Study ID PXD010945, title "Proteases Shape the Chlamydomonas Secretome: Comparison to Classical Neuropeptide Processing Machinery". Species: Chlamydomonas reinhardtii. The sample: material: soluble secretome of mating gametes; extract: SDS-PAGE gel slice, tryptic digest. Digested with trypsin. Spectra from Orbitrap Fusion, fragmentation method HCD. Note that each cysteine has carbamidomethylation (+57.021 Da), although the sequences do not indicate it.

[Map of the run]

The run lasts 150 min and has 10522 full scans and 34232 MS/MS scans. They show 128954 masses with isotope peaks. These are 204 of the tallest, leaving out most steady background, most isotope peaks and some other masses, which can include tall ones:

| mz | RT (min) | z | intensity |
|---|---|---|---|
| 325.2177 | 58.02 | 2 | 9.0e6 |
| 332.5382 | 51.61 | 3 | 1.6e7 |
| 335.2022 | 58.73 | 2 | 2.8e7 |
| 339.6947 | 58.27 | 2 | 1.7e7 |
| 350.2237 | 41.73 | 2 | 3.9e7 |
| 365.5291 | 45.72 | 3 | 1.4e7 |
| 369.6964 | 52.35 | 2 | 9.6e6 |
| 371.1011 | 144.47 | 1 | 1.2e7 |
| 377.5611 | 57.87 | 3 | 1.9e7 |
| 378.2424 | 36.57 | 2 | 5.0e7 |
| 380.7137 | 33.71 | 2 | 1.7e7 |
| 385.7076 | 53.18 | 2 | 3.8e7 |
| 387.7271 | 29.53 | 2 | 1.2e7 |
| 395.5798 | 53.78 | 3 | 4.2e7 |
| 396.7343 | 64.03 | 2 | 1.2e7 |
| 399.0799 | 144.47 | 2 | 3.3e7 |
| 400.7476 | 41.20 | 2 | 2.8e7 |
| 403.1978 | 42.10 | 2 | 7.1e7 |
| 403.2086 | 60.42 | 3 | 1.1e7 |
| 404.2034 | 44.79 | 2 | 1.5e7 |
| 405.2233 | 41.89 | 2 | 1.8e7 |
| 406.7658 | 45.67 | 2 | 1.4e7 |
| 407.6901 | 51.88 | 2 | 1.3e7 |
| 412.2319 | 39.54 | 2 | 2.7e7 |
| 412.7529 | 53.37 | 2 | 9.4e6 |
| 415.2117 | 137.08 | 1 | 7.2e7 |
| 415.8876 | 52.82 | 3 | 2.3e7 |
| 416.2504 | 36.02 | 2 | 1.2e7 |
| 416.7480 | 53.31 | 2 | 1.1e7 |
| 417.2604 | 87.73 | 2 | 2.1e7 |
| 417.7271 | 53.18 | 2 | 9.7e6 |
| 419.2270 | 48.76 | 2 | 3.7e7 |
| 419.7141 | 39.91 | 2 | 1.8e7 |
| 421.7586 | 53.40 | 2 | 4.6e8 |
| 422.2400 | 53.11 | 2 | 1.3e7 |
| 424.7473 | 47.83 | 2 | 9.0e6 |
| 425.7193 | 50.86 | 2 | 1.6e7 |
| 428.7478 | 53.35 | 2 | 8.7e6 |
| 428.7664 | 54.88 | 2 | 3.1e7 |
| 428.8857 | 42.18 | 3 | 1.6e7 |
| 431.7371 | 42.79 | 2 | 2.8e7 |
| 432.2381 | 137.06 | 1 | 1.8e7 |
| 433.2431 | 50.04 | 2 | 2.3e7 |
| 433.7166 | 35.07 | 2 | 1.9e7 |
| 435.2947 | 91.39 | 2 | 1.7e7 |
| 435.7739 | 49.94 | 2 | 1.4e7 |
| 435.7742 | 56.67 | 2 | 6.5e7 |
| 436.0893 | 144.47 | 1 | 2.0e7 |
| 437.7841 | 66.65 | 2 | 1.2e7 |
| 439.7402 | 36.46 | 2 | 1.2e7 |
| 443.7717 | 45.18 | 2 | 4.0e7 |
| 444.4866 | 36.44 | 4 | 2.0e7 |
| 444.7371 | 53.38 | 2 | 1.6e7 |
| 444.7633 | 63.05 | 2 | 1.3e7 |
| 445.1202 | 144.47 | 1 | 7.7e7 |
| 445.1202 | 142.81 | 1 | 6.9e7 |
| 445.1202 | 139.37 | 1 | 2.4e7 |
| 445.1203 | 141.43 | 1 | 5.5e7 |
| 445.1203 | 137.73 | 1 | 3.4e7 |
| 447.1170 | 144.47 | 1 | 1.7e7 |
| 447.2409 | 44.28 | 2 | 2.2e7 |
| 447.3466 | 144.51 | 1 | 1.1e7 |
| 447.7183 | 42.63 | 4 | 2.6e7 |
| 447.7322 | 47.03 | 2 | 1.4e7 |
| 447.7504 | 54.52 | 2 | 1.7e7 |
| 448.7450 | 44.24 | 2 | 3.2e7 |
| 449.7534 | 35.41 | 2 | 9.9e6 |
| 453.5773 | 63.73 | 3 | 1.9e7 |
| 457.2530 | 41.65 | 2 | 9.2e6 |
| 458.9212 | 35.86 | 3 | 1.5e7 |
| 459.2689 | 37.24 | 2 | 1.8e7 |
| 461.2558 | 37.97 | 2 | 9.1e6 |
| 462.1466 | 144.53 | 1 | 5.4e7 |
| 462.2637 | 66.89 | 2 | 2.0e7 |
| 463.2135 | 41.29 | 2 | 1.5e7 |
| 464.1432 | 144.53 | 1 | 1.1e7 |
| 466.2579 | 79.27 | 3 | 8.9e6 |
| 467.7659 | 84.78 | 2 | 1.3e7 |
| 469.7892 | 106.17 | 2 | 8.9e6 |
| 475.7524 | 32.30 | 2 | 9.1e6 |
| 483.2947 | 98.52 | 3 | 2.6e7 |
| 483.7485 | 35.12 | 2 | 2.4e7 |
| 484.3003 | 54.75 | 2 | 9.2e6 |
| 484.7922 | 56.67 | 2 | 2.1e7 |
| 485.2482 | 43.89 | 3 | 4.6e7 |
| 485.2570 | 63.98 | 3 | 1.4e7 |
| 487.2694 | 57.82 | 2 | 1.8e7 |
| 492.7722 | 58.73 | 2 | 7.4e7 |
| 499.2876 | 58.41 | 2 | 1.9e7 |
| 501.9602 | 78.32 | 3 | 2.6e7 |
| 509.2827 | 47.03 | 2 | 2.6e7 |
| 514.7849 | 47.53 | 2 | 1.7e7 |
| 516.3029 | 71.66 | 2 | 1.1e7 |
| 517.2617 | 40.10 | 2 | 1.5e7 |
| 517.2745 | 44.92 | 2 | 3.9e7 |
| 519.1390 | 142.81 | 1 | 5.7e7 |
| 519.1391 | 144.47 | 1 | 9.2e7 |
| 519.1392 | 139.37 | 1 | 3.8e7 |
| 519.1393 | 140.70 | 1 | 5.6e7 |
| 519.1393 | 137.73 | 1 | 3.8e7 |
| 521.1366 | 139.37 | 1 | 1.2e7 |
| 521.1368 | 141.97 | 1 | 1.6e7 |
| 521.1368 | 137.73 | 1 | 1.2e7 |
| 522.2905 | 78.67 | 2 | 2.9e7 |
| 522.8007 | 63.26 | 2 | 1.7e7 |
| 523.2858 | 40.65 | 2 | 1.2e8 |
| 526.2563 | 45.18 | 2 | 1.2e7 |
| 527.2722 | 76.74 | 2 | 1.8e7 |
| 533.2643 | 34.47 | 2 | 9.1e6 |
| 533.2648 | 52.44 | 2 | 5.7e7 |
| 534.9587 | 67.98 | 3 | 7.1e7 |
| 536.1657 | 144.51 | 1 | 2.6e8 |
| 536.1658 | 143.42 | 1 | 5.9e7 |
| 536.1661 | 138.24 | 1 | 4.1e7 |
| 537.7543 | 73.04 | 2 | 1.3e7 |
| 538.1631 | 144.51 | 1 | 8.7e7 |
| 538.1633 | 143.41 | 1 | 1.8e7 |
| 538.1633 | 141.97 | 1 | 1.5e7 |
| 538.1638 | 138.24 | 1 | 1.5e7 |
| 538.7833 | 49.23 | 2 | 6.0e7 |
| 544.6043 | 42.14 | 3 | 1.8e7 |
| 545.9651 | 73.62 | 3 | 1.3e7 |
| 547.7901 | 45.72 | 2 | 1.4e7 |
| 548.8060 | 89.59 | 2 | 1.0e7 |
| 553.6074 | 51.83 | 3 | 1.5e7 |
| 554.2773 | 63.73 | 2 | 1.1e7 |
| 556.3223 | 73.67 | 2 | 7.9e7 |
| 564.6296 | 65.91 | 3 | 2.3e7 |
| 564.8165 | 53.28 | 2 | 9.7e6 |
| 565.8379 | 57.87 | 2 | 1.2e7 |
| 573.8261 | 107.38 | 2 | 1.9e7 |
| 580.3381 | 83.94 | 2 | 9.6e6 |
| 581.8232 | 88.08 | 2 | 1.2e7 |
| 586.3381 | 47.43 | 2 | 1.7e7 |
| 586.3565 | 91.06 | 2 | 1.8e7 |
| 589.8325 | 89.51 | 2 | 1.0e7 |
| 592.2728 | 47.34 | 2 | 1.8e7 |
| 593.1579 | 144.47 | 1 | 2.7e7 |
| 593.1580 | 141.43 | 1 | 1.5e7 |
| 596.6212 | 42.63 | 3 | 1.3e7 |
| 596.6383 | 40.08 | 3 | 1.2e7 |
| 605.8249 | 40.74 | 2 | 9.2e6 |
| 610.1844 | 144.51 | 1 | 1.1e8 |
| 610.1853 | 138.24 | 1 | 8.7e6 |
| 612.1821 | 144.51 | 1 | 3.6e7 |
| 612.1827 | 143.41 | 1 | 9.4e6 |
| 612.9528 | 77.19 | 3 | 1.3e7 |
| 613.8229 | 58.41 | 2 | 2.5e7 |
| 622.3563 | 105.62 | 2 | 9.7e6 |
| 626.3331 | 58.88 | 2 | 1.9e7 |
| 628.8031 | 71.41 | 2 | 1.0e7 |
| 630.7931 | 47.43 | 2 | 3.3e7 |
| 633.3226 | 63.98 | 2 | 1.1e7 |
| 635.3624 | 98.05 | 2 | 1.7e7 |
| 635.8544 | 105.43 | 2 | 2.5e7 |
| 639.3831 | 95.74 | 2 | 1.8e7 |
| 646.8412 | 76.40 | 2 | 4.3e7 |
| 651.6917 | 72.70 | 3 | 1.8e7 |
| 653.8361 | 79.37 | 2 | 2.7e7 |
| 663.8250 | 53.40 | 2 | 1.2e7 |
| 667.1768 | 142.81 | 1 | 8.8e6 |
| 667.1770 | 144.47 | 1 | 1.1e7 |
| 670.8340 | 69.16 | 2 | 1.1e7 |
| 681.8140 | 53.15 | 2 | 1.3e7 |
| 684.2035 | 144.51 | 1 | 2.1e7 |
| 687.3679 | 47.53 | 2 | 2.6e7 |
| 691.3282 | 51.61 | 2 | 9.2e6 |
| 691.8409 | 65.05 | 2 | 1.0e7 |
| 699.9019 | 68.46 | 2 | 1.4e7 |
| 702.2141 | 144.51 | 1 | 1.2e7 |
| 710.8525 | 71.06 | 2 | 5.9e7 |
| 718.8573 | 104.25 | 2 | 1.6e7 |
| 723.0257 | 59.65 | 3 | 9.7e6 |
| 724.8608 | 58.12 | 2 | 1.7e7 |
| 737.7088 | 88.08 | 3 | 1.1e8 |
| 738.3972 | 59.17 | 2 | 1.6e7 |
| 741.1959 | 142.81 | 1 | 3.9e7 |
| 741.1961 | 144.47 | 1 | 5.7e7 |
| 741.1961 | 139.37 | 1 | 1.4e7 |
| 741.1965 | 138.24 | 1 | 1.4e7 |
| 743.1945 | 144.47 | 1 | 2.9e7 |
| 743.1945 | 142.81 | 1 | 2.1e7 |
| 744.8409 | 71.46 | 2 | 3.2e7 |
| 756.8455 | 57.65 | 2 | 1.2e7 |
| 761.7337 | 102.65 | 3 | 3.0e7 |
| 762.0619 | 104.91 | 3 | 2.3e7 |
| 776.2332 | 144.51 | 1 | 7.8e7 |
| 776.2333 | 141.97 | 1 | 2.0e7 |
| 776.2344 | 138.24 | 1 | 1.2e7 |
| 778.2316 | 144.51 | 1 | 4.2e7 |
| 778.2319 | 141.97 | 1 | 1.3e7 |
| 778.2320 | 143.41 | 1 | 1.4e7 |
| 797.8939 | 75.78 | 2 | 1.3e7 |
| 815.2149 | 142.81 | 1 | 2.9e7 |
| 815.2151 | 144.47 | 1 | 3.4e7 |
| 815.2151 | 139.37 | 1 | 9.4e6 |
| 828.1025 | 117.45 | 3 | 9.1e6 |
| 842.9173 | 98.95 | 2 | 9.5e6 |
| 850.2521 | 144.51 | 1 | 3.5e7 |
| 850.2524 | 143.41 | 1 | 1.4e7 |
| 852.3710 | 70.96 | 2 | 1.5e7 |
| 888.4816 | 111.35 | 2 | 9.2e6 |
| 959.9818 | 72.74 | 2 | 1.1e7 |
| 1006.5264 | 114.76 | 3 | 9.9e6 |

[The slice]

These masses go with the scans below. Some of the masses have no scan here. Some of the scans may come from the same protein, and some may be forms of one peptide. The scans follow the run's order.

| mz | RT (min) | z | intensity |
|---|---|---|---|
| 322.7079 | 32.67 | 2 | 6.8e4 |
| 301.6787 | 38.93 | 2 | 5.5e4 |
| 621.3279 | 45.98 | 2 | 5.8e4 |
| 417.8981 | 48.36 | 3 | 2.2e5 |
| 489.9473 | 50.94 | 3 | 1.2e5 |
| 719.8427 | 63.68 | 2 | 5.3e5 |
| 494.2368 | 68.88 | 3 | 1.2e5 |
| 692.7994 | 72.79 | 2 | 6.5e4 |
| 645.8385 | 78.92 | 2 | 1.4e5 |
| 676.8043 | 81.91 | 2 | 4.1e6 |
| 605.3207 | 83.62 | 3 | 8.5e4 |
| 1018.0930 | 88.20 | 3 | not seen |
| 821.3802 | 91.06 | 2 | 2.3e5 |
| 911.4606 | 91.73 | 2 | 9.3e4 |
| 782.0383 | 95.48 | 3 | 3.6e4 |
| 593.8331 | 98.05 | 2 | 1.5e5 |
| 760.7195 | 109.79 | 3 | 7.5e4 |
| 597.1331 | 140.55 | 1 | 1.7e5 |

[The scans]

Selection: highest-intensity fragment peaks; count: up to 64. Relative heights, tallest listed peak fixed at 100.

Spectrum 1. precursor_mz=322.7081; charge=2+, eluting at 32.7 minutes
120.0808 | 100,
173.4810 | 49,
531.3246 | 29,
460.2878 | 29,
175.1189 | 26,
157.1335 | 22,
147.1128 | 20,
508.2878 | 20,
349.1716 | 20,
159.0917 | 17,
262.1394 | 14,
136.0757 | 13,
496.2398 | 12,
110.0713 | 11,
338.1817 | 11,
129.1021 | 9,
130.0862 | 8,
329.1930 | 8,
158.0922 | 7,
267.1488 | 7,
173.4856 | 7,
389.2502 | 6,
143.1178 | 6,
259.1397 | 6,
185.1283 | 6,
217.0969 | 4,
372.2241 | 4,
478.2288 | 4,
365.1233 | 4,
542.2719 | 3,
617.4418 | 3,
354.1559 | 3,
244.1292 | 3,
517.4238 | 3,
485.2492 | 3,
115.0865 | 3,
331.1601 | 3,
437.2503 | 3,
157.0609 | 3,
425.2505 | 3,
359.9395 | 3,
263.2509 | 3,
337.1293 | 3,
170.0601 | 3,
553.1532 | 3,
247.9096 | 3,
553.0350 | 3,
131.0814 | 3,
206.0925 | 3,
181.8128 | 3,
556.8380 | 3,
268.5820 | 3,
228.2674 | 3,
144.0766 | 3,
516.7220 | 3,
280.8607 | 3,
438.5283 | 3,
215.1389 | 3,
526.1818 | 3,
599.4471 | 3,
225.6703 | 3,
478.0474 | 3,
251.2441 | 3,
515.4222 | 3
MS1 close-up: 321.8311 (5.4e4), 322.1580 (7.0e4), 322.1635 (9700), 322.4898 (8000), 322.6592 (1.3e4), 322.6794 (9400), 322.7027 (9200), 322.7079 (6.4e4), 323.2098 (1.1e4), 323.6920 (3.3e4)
Best match: ALAKGGK [0.30]
From: Uncharacterized protein (CHLRE_06g278125v5, A0A2K3DNX1), if the peptide is right
Labelled peaks:
mz,ion
129.1021,y1-H2O+
130.0862,y1-NH3+
147.1128,y1+
157.1335,a2+
185.1283,b2+
244.1292,y3-NH3+
372.2241,y4-NH3+
389.2502,y4+
460.2878,y5+

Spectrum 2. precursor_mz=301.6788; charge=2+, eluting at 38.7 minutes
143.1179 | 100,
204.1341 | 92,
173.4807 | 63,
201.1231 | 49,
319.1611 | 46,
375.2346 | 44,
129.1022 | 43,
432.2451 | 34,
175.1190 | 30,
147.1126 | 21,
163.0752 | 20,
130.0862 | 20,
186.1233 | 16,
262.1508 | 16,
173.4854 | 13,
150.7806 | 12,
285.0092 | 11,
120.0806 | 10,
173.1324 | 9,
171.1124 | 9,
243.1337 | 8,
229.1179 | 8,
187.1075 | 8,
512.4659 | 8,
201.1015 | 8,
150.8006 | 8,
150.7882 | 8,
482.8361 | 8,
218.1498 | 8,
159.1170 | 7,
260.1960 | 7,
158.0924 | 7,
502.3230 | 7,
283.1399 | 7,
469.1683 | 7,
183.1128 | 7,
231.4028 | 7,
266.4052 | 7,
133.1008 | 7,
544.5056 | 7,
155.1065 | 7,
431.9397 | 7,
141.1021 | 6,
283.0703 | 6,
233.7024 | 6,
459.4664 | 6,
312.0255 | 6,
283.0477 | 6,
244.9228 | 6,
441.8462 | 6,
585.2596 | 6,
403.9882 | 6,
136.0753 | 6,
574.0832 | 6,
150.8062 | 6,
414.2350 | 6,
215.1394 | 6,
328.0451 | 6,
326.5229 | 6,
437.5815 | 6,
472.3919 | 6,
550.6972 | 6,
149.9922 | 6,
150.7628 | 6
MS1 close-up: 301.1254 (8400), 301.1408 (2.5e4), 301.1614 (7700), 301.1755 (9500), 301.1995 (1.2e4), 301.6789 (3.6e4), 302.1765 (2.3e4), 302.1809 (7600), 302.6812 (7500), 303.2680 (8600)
Best match: no confident match

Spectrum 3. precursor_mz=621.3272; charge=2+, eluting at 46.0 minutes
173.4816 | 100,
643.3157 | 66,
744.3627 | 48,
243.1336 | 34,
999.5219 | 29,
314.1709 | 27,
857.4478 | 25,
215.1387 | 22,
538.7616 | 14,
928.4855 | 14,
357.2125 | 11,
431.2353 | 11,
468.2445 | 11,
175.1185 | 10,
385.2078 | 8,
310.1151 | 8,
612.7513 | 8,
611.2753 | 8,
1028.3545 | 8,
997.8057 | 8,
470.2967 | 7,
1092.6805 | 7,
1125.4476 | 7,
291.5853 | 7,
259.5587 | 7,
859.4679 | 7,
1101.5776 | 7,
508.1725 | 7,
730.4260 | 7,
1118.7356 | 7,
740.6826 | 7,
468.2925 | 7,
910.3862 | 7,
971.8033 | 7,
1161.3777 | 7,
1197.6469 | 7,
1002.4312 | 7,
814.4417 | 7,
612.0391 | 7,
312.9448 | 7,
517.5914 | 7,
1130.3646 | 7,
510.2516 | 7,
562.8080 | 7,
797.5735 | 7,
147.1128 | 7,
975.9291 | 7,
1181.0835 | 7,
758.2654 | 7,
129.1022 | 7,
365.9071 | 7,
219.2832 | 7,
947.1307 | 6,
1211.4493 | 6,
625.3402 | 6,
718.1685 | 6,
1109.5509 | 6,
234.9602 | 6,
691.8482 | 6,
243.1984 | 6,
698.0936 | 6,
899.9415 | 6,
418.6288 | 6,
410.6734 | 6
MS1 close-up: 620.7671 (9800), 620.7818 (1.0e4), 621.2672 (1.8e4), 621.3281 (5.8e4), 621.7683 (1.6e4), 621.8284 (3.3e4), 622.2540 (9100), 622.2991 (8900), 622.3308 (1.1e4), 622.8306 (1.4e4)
Best match: LEAALTPDQQR [0.99]
From: Uncharacterized protein (CHLRE_09g403145v5, A0A2K3DF73)
Labelled peaks:
mz,ion
175.1185,y1+
215.1387,a2+
243.1336,b2+
314.1709,b3+
357.2125,a4+
385.2078,b4+
431.2353,y3+
643.3157,y5+
744.3627,y6+
857.4478,y7+
928.4855,y8+
999.5219,y9+

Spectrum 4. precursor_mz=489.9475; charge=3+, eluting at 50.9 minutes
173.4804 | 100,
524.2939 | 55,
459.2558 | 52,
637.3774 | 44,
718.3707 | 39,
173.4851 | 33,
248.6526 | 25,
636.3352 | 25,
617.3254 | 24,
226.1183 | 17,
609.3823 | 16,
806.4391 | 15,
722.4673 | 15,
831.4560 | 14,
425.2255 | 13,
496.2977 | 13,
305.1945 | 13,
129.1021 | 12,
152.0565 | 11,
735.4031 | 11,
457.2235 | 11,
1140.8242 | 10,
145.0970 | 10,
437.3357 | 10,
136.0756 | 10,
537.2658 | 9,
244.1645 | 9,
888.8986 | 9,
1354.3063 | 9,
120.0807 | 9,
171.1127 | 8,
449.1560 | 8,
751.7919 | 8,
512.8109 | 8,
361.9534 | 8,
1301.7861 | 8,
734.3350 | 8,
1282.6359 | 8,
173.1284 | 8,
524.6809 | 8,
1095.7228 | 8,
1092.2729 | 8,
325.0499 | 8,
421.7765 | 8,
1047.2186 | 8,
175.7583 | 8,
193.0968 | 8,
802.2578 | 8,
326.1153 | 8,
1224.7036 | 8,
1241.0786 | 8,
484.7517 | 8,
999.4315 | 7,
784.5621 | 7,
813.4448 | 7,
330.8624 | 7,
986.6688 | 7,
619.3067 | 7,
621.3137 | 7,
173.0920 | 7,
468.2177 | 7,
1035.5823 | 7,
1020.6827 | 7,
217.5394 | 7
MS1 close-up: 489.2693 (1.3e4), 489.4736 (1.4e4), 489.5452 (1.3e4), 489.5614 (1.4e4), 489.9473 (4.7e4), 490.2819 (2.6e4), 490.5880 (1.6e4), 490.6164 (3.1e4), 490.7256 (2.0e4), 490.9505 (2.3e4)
Best match: GRPNVLITGTPGTGK [0.90]
From: Adenylate kinase isoenzyme 6 homolog (CHLRE_02g081550v5, A8I7Y8)
Labelled peaks:
mz,ion
129.1021,y1-H2O+
173.0920,y4-NH3++
425.2255,b4+
459.2558,y5+
496.2977,a5+
524.2939,b5+
609.3823,a6+
617.3254,y7+
637.3774,b6+
718.3707,y8+
813.4448,y9-H2O+
831.4560,y9+

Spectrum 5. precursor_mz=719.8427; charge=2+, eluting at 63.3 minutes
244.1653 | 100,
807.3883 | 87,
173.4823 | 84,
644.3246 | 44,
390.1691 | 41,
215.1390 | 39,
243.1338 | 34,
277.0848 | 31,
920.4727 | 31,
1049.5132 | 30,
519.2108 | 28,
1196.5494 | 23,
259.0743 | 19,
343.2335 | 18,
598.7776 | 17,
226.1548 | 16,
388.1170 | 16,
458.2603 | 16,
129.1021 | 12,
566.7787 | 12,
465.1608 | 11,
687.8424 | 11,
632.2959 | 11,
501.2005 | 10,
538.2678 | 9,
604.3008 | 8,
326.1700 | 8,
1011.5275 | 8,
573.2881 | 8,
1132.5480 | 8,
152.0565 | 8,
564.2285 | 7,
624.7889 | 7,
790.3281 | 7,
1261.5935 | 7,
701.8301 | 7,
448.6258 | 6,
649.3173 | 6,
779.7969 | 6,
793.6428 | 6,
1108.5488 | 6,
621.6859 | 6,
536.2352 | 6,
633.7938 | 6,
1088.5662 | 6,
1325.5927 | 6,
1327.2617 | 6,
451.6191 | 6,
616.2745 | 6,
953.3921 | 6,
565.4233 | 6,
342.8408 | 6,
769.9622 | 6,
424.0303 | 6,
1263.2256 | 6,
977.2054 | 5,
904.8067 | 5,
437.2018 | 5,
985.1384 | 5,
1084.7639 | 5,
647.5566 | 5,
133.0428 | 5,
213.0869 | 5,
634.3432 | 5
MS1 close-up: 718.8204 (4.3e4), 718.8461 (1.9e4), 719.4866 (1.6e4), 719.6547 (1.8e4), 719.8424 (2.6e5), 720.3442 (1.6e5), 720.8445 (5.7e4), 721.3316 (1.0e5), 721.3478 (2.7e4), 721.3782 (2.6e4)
Best match: IEM[Oxidation]ELYADDVPK [0.99]
From: Peptidyl-prolyl cis-trans isomerase (cyp1, O65104)
Labelled peaks:
mz,ion
129.1021,y1-H2O+
215.1390,a2+
226.1548,y2-H2O+
243.1338,b2+
244.1653,y2+
259.0743,internal EM[Oxidation]-H2O
277.0848,internal EM[Oxidation]
326.1700,b3-CH4SO+
343.2335,y3+
390.1691,b3+
458.2603,y4+
465.1608,internal YADD
501.2005,b4-H2O+
519.2108,b4+
566.7787,y10-CH4SO++
573.2881,y5+
598.7776,y10++
604.3008,a5+
632.2959,b5+
644.3246,y6+
687.8424,parent-CH4SO++
807.3883,y7+
920.4727,y8+
1049.5132,y9+
1132.5480,y10-CH4SO+
1196.5494,y10+
1261.5935,y11-CH4SO+
1325.5927,y11+

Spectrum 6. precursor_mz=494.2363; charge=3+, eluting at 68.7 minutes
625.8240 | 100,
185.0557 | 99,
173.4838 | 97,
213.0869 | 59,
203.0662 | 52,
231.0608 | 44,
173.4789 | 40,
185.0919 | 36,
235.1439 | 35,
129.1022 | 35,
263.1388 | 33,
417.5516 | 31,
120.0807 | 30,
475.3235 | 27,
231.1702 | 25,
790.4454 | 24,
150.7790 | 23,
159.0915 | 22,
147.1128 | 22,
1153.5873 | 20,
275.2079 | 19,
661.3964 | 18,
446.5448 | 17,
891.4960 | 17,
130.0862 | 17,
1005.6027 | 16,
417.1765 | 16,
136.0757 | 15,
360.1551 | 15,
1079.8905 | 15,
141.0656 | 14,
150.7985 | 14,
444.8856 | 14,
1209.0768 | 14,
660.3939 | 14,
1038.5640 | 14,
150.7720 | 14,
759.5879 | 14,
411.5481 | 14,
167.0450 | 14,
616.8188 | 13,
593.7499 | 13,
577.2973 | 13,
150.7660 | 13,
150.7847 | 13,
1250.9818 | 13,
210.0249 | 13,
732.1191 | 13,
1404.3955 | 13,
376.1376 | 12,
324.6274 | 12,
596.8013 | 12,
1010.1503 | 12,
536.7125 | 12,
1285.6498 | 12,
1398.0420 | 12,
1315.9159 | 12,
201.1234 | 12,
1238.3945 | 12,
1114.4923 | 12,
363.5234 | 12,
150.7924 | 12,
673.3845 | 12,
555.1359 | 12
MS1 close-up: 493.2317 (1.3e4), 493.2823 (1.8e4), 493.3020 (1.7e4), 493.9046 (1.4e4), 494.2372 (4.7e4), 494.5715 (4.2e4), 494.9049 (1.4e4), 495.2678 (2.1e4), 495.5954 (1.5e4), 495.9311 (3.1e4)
Best match: DDPDFTWETVKK [0.99]
From: S-adenosylmethionine synthase (METM, A8HYU5)
Labelled peaks:
mz,ion
120.0807,F immonium
129.1022,y1-H2O+
130.0862,y1-NH3+
147.1128,y1+
159.0915,W immonium
203.0662,a2+
231.0608,b2+
275.2079,y2+
360.1551,internal PDF
417.1765,internal TWE
417.5516,y10+++
475.3235,y4+
577.2973,y9++
616.8188,y10-H2O++
625.8240,y10++
790.4454,y6+
891.4960,y7+
1038.5640,y8+
1153.5873,y9+

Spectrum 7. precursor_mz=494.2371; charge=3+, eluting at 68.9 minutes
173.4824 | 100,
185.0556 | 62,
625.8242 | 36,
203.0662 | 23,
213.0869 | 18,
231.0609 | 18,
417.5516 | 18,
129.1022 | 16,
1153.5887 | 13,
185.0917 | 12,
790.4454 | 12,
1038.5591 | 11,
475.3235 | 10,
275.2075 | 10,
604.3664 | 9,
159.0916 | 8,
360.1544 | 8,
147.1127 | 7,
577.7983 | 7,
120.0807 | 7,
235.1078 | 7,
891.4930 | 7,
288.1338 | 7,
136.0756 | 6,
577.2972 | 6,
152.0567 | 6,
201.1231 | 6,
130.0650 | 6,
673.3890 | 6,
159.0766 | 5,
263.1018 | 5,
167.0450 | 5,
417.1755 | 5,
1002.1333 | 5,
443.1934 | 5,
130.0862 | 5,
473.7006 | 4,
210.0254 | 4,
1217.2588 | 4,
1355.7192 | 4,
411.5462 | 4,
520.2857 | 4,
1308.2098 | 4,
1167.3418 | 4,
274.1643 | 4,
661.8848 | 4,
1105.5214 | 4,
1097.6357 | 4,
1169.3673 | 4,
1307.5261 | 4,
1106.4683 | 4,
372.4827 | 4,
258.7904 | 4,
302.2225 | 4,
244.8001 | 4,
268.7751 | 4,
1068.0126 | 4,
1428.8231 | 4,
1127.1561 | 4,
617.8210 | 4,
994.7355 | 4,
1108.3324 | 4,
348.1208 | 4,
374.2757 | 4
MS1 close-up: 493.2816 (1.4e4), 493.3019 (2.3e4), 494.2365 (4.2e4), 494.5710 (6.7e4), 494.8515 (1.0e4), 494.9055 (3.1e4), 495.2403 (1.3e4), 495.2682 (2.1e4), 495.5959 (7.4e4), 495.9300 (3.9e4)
Same precursor as scan 6 and at about the same time. The peaks in common include scan 6's y4+, y6+, y7+, y8+, y9+, y9++, y10++ and y10+++.
Best match: DDPDFTWETVKK [0.99]
From: S-adenosylmethionine synthase (METM, A8HYU5)
Labelled peaks:
mz,ion
120.0807,F immonium
129.1022,y1-H2O+
130.0862,y1-NH3+
147.1127,y1+
159.0916,W immonium
203.0662,a2+
231.0609,b2+
275.2075,y2+
360.1544,internal PDF
374.2757,y3+
417.1755,internal TWE
417.5516,y10+++
475.3235,y4+
577.2972,y9++
577.7983,y9++ iso1
604.3664,y5+
625.8242,y10++
790.4454,y6+
891.4930,y7+
1038.5591,y8+
1153.5887,y9+

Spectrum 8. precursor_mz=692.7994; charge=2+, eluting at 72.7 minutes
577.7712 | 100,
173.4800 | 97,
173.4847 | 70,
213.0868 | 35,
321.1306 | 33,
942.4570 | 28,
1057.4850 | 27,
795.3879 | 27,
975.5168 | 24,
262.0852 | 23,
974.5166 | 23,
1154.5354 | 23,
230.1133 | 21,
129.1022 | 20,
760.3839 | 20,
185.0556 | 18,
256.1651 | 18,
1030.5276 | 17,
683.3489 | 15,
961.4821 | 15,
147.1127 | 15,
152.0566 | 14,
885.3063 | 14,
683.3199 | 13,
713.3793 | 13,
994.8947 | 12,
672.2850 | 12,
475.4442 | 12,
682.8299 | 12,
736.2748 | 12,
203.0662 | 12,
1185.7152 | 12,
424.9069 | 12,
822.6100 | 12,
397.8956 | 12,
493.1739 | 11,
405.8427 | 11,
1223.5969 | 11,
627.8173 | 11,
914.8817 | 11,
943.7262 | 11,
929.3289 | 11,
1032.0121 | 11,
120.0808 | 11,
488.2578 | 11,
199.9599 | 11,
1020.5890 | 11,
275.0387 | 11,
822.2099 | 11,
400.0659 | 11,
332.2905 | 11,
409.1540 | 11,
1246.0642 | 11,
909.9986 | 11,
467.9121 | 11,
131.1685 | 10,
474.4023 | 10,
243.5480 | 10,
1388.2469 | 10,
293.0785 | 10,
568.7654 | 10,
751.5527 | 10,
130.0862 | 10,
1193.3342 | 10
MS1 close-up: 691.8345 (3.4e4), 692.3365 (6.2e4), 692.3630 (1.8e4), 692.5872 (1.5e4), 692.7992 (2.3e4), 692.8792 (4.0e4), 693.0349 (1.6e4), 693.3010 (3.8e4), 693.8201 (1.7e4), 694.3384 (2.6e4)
Compared with scan 6, the neutral mass is about 96.10 Da lighter. The peaks in common include scan 6's y1+. Moved by the same mass, divided by the ion's charge: that scan's y7+ to 795.3879 (y6+ here), y8+ to 942.4570 (y7+ here), y9+ to 1057.4850 (y8+ here), y10++ to 577.7712 (y9++ here).
Best match: DDPDFTW[Dioxidation]ETVK [0.80]
From: S-adenosylmethionine synthase (METM, A8HYU5), if the peptide is right
Labelled peaks:
mz,ion
120.0808,F immonium
129.1022,y1-H2O+
130.0862,y1-NH3+
147.1127,y1+
203.0662,a2+
568.7654,y9-H2O++
577.7712,y9++
795.3879,y6+
942.4570,y7+
1057.4850,y8+
1154.5354,y9+

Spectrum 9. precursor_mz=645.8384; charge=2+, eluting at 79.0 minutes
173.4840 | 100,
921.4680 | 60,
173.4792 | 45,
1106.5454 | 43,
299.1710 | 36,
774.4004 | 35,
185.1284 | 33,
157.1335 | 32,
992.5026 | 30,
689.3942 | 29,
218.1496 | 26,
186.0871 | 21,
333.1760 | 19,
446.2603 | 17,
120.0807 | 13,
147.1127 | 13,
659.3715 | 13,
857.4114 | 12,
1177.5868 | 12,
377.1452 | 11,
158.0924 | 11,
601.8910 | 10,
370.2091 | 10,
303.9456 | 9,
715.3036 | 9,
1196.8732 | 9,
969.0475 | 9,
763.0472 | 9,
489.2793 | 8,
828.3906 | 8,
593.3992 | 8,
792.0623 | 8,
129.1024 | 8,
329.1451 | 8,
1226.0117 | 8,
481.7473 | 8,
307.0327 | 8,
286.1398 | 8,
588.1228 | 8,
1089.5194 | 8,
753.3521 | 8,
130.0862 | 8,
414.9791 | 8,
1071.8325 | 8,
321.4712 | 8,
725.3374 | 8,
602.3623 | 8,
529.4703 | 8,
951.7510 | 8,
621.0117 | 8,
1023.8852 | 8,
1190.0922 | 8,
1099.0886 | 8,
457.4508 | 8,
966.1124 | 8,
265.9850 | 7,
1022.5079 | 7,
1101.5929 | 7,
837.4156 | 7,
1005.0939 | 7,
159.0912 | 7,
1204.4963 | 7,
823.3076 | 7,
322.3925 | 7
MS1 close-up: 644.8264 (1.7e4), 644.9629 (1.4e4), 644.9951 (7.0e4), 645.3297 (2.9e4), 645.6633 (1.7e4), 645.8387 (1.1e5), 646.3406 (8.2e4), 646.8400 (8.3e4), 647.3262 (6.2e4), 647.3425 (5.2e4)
Best match: IANAFDNVIDAK [0.99]
From: Mitogen-activated protein kinase (CrMPK2, Q9FXT7)
Labelled peaks:
mz,ion
120.0807,F immonium
129.1024,y1-H2O+
130.0862,y1-NH3+
147.1127,y1+
157.1335,a2+
158.0924,internal AN-CO
185.1284,b2+
186.0871,internal AN
218.1496,y2+
299.1710,b3+
329.1451,internal DNV
333.1760,y3+
370.2091,b4+
377.1452,internal FDN
446.2603,y4+
659.3715,y6+
774.4004,y7+
828.3906,b8-NH3+
921.4680,y8+
992.5026,y9+
1089.5194,y10-NH3+
1106.5454,y10+
1177.5868,y11+

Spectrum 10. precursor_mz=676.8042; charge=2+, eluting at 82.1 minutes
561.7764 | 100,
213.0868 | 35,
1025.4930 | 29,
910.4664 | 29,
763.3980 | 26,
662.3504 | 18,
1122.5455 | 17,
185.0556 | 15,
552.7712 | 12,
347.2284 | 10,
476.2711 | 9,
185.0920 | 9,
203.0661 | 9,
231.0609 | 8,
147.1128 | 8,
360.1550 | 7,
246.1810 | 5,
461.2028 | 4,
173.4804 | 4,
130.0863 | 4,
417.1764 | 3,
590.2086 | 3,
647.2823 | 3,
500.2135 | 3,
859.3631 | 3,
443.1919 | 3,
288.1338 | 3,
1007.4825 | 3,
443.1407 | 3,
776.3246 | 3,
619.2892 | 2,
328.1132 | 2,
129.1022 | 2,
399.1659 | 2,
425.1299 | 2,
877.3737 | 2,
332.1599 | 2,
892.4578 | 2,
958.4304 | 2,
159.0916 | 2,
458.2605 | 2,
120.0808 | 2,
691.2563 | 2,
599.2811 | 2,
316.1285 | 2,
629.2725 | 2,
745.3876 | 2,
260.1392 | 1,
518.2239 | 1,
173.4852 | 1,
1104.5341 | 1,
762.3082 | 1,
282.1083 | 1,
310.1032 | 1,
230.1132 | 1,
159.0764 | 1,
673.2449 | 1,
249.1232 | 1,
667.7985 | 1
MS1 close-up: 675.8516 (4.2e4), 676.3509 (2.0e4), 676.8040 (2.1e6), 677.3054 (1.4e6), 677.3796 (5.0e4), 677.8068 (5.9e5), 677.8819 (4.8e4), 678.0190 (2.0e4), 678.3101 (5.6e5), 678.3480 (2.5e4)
Relative to scan 6, the neutral mass is about 128.09 Da lighter. Shared peaks include scan 6's b2+ and y1+. Moved by the same mass: scan 6's y4+ to 347.2284 (y3+ here), y6+ to 662.3504 (y5+ here), y7+ to 763.3980 (y6+ here), y8+ to 910.4664 (y7+ here), y9+ to 1025.4930 (y8+ here).
Best match: DDPDFTWETVK [0.99]
From: S-adenosylmethionine synthase (METM, A8HYU5)
Labelled peaks:
mz,ion
120.0808,F immonium
129.1022,y1-H2O+
130.0863,y1-NH3+
147.1128,y1+
159.0916,W immonium
185.0920,internal DP-CO
203.0661,a2+
213.0868,internal DP
231.0609,b2+
246.1810,y2+
249.1232,internal FT
260.1392,internal TW-CO
288.1338,internal TW
310.1032,b3-H2O+
316.1285,internal WE
328.1132,b3+
347.2284,y3+
360.1550,internal PDF
399.1659,internal TWE-H2O
417.1764,internal TWE
425.1299,b4-H2O+
443.1407,b4+
458.2605,y4-H2O+
461.2028,internal PDFT
476.2711,y4+
518.2239,internal TWET
552.7712,y9-H2O++
561.7764,y9++
590.2086,b5+
619.2892,y10++
647.2823,internal PDFTW
662.3504,y5+
667.7985,parent-H2O++
673.2449,b6-H2O+
691.2563,b6+
745.3876,y6-H2O+
763.3980,y6+
776.3246,internal PDFTWE
892.4578,y7-H2O+
910.4664,y7+
1007.4825,y8-H2O+
1025.4930,y8+
1104.5341,y9-H2O+
1122.5455,y9+

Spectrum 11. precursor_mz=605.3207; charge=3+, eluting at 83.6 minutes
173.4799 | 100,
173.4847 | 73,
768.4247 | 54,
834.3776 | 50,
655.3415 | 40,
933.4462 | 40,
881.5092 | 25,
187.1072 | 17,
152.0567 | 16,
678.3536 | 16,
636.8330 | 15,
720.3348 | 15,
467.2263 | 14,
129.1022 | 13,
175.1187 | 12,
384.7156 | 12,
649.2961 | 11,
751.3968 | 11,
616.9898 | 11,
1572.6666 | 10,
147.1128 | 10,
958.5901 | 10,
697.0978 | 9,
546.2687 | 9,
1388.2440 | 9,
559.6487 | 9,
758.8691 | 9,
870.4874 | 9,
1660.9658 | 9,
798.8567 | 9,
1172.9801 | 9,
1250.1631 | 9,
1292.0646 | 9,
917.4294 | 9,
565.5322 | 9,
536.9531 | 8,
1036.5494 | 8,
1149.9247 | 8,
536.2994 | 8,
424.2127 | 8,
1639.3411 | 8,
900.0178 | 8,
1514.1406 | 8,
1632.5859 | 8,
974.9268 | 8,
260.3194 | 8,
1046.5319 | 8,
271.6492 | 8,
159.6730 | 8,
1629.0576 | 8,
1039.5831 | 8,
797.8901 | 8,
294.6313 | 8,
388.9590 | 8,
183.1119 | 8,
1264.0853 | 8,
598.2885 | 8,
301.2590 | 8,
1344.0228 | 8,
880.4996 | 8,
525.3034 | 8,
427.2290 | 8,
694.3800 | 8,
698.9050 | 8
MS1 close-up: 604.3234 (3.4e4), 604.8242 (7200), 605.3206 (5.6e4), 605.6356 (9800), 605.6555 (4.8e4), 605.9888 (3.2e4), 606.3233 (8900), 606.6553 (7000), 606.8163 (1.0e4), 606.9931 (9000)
Best match: DLKPSNLLVNANCDLK [0.90]
From: Mitogen-activated protein kinase (CrMPK2, Q9FXT7)
Labelled peaks:
mz,ion
129.1022,y1-H2O+
147.1128,y1+
384.7156,b7++
427.2290,internal KPSN
467.2263,y8++
525.3034,internal PSNLL
649.2961,y5+
655.3415,b6+
720.3348,y6+
751.3968,b7-NH3+
768.4247,b7+
834.3776,y7+
881.5092,b8+
933.4462,y8+
1046.5319,y9+

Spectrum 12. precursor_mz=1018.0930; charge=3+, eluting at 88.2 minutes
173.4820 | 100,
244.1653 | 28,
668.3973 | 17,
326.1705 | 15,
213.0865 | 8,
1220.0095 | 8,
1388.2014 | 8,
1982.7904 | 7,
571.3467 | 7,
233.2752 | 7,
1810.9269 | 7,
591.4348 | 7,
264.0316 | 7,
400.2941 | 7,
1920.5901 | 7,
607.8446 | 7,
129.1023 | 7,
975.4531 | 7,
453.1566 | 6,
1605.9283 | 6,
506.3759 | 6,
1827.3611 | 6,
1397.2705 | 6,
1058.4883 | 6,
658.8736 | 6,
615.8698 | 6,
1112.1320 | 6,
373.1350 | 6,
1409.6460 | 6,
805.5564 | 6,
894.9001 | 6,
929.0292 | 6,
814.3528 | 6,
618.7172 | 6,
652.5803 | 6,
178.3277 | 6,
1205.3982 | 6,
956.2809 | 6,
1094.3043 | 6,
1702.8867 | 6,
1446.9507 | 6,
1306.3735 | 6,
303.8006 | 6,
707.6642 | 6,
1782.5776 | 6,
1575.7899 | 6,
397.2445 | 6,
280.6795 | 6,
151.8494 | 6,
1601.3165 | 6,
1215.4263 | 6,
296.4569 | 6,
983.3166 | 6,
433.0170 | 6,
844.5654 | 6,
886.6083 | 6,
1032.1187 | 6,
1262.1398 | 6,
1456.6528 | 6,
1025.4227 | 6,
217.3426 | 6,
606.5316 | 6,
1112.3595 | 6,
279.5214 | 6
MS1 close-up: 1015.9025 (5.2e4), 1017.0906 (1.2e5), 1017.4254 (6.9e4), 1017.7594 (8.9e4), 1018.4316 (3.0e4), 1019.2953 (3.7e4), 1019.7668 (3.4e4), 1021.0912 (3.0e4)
Best match: no peptide assigned

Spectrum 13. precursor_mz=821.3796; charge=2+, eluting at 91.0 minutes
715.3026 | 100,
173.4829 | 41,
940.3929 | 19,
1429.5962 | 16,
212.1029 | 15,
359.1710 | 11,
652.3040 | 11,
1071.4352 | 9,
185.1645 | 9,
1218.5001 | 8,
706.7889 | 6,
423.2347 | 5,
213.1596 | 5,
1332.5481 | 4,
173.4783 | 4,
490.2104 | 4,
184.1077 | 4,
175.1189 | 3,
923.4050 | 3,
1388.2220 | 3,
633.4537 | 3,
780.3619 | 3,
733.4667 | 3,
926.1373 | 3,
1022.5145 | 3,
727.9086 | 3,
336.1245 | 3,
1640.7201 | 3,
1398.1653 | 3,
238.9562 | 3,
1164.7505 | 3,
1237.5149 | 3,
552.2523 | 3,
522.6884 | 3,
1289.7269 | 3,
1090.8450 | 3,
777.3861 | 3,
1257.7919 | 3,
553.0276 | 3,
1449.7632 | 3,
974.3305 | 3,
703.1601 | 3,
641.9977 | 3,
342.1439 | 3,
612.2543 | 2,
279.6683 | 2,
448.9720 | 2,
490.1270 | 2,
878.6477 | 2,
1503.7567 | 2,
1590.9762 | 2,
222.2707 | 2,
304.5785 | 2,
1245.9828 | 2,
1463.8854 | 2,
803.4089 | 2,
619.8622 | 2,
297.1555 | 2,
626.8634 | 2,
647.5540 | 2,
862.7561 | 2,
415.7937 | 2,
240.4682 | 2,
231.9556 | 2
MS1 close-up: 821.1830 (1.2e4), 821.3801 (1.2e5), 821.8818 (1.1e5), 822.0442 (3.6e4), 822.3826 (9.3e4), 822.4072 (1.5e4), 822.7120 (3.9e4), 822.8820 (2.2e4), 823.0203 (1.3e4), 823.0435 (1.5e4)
Best match: VIPNFMCQGGDFTR [0.99]
From: Peptidyl-prolyl cis-trans isomerase (cyp1, O65104)
Labelled peaks:
mz,ion
175.1189,y1+
184.1077,internal PN-CO
185.1645,a2+
212.1029,internal PN
213.1596,b2+
359.1710,internal PNF
423.2347,y3+
490.2104,internal PNFM
652.3040,y6+
706.7889,y12-NH3++
715.3026,y12++
780.3619,y7+
940.3929,y8+
1071.4352,y9+
1218.5001,y10+
1332.5481,y11+
1429.5962,y12+

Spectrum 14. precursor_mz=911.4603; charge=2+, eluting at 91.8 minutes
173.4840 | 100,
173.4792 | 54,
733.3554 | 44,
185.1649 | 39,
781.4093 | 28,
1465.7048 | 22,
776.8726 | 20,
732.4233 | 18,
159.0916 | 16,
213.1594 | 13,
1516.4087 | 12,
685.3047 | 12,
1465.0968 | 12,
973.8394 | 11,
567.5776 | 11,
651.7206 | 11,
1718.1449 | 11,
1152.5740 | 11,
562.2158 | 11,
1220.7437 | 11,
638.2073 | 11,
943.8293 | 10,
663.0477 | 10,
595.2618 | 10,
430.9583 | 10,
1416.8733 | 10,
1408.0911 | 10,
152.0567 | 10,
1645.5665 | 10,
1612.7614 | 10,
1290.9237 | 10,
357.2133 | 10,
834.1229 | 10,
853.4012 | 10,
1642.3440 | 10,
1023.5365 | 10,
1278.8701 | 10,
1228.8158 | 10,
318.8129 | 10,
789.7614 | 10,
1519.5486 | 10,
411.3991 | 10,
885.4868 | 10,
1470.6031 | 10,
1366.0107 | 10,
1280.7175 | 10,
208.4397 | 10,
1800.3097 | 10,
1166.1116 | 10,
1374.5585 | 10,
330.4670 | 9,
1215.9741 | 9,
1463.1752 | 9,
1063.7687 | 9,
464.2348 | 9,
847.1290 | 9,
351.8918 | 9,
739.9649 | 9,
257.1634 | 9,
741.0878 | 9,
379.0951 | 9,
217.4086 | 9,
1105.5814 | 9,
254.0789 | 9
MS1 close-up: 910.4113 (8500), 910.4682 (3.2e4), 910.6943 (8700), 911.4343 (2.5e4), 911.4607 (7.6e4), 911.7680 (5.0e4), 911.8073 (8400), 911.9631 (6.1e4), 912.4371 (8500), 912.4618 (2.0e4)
Best match: VIGSPSEEELGFITSEK [0.90]
From: Mitogen-activated protein kinase (CrMPK2, Q9FXT7)
Labelled peaks:
mz,ion
185.1649,a2+
213.1594,b2+
357.2133,b4+
464.2348,y4+
685.3047,internal PSEEEL
733.3554,y13++
776.8726,y14++
781.4093,y7+
1023.5365,y9+
1152.5740,y10+
1465.7048,y13+

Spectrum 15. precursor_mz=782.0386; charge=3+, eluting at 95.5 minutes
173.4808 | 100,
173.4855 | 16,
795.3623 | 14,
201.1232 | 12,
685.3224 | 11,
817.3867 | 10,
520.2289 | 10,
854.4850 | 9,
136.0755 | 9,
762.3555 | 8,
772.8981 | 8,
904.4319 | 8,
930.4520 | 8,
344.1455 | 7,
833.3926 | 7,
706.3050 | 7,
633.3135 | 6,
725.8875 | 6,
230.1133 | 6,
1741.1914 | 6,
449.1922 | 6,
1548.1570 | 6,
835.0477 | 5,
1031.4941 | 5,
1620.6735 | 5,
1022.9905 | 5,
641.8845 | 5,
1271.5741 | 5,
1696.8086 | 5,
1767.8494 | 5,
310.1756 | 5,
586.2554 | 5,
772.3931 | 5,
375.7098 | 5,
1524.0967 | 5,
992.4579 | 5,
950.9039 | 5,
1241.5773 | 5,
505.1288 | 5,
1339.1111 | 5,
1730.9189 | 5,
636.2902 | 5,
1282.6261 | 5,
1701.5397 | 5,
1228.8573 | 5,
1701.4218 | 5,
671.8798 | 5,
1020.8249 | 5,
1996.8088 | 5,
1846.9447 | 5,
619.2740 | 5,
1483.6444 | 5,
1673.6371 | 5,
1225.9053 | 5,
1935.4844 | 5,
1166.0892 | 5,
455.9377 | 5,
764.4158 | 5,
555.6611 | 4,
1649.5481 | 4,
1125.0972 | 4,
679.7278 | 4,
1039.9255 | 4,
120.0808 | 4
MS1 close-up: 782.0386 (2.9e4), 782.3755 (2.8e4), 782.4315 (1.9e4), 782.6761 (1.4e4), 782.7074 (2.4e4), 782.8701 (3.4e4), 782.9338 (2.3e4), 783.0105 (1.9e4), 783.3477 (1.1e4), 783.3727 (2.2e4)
Best match: DLDAAAYNHEAVVAAAELACNR [0.90]
From: MI domain-containing protein (CHLRE_09g415800v5, A0A2K3DG12)
Labelled peaks:
mz,ion
136.0755,Y immonium
201.1232,a2+
344.1455,b3+
449.1922,y3+
520.2289,y4+
586.2554,b11++
633.3135,y5+
685.3224,b13++
762.3555,y6+
833.3926,y7+
904.4319,y8+

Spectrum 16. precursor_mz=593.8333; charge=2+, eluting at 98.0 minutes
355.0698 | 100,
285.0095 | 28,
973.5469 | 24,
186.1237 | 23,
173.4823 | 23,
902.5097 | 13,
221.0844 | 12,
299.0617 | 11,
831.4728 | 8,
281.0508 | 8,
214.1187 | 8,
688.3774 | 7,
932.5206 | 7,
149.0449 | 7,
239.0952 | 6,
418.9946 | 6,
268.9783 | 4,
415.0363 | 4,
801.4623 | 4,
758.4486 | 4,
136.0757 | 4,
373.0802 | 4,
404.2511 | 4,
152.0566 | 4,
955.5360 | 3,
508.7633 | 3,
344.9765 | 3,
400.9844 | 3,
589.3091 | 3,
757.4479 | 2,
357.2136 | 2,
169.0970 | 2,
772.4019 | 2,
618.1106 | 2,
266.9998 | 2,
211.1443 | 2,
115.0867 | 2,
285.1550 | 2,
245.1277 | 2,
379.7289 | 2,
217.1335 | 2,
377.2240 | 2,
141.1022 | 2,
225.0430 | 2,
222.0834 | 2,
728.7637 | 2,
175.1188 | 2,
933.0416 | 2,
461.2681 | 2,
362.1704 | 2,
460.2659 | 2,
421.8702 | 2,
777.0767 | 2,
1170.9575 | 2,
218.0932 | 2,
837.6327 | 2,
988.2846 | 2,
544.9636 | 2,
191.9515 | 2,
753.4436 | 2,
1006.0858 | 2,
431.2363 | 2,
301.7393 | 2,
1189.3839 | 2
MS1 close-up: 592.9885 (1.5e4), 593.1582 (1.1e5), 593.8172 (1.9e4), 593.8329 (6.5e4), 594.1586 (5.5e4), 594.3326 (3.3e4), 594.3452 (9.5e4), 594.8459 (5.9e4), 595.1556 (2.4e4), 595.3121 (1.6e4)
Best match: NVATIVEWVR [0.99]
From: Adenylate kinase isoenzyme 6 homolog (CHLRE_02g081550v5, A8I7Y8)
Labelled peaks:
mz,ion
175.1188,y1+
186.1237,a2+
214.1187,b2+
285.1550,b3+
460.2659,y3+
589.3091,y4+
688.3774,y5+
801.4623,y6+
902.5097,y7+
955.5360,y8-H2O+
973.5469,y8+
Further peaks fit a co-eluting peptide: AALTGALWSIGK/2 at m/z 594.34, with b4+ 357.2136, y4+ 404.2511, y8+ 831.4728, y9+ 932.5206

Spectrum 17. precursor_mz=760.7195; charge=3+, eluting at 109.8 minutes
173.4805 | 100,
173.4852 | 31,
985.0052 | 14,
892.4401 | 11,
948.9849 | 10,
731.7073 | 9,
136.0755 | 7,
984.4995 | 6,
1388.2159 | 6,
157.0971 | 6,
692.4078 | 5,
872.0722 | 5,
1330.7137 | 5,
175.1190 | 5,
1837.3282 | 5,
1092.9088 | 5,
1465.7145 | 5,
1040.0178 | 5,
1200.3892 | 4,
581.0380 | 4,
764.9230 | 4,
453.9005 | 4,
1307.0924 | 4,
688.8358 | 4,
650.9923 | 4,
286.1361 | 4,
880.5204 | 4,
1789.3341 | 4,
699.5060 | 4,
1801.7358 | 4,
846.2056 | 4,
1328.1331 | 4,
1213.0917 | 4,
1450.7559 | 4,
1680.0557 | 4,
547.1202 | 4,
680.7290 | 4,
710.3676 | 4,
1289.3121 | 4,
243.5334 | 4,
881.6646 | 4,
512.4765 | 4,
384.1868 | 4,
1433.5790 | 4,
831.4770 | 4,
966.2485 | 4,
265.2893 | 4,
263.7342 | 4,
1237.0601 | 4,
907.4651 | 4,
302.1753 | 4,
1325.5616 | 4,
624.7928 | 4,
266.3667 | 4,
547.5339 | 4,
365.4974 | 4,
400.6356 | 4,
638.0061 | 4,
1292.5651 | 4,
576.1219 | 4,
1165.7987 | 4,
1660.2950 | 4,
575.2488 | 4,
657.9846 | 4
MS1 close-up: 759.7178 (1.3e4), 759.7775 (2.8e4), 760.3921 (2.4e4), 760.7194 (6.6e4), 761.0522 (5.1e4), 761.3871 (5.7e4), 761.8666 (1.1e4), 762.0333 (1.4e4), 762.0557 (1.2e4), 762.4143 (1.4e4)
Best match: SPQALSNDHSQYFLYQLLR [0.90]
From: Mitogen-activated protein kinase (CrMPK2, Q9FXT7)
Labelled peaks:
mz,ion
136.0755,Y immonium
157.0971,a2+
175.1190,y1+
384.1868,b4+
692.4078,y5+
731.7073,y18+++
892.4401,y14++
948.9849,y15++
984.4995,y16++
985.0052,y16++ iso1
1040.0178,y17-NH3++
1330.7137,y10+
1450.7559,y11-NH3+

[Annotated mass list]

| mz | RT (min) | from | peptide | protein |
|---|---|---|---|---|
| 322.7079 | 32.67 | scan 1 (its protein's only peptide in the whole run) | ALAKGGK (only a guess) | Uncharacterized protein (A0A2K3DNX1), if the peptide is right (rests on one peptide) |
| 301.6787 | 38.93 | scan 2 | unassigned | - |
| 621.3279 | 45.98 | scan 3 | LEAALTPDQQR | Uncharacterized protein (A0A2K3DF73) |
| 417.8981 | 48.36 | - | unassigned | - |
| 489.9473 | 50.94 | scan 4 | GRPNVLITGTPGTGK | Adenylate kinase isoenzyme 6 homolog (A8I7Y8) |
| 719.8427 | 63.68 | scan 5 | IEM[Oxidation]ELYADDVPK | cyp1 |
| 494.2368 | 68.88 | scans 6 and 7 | DDPDFTWETVKK | METM |
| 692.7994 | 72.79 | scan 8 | DDPDFTW[Dioxidation]ETVK (uncertain) | METM, if the peptide is right |
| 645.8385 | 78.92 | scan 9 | IANAFDNVIDAK | CrMPK2 |
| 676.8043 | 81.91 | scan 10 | DDPDFTWETVK | METM |
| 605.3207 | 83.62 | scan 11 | DLKPSNLLVNANCDLK | CrMPK2 |
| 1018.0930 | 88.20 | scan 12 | unassigned | - |
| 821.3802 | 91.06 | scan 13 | VIPNFMCQGGDFTR | cyp1 |
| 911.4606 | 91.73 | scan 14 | VIGSPSEEELGFITSEK | CrMPK2 |
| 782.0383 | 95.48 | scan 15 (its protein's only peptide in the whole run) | DLDAAAYNHEAVVAAAELACNR | MI domain-containing protein (A0A2K3DG12) (rests on one peptide) |
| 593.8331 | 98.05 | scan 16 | NVATIVEWVR | Adenylate kinase isoenzyme 6 homolog (A8I7Y8) |
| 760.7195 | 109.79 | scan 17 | SPQALSNDHSQYFLYQLLR | CrMPK2 |
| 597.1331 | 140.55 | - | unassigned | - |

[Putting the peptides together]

- Scans 4 and 16: 2 peptides of Adenylate kinase isoenzyme 6 homolog (CHLRE_02g081550v5, A8I7Y8). These scans cover residues 8-22 and 161-170 of its 182 residues.
- Scans 5 and 13: 2 peptides of Peptidyl-prolyl cis-trans isomerase (cyp1, O65104). These scans cover residues 20-31 and 63-76 of its 172 residues.
- Scans 6, 7 and 10: 2 peptides of S-adenosylmethionine synthase (METM, A8HYU5). These scans cover residues 377-388 of its 390 residues. Scan 8 may belong here too.
- Scans 9, 11, 14 and 17: 4 peptides of Mitogen-activated protein kinase (CrMPK2, Q9FXT7). These scans cover residues 89-100, 152-170, 184-199 and 276-292 of its 389 residues.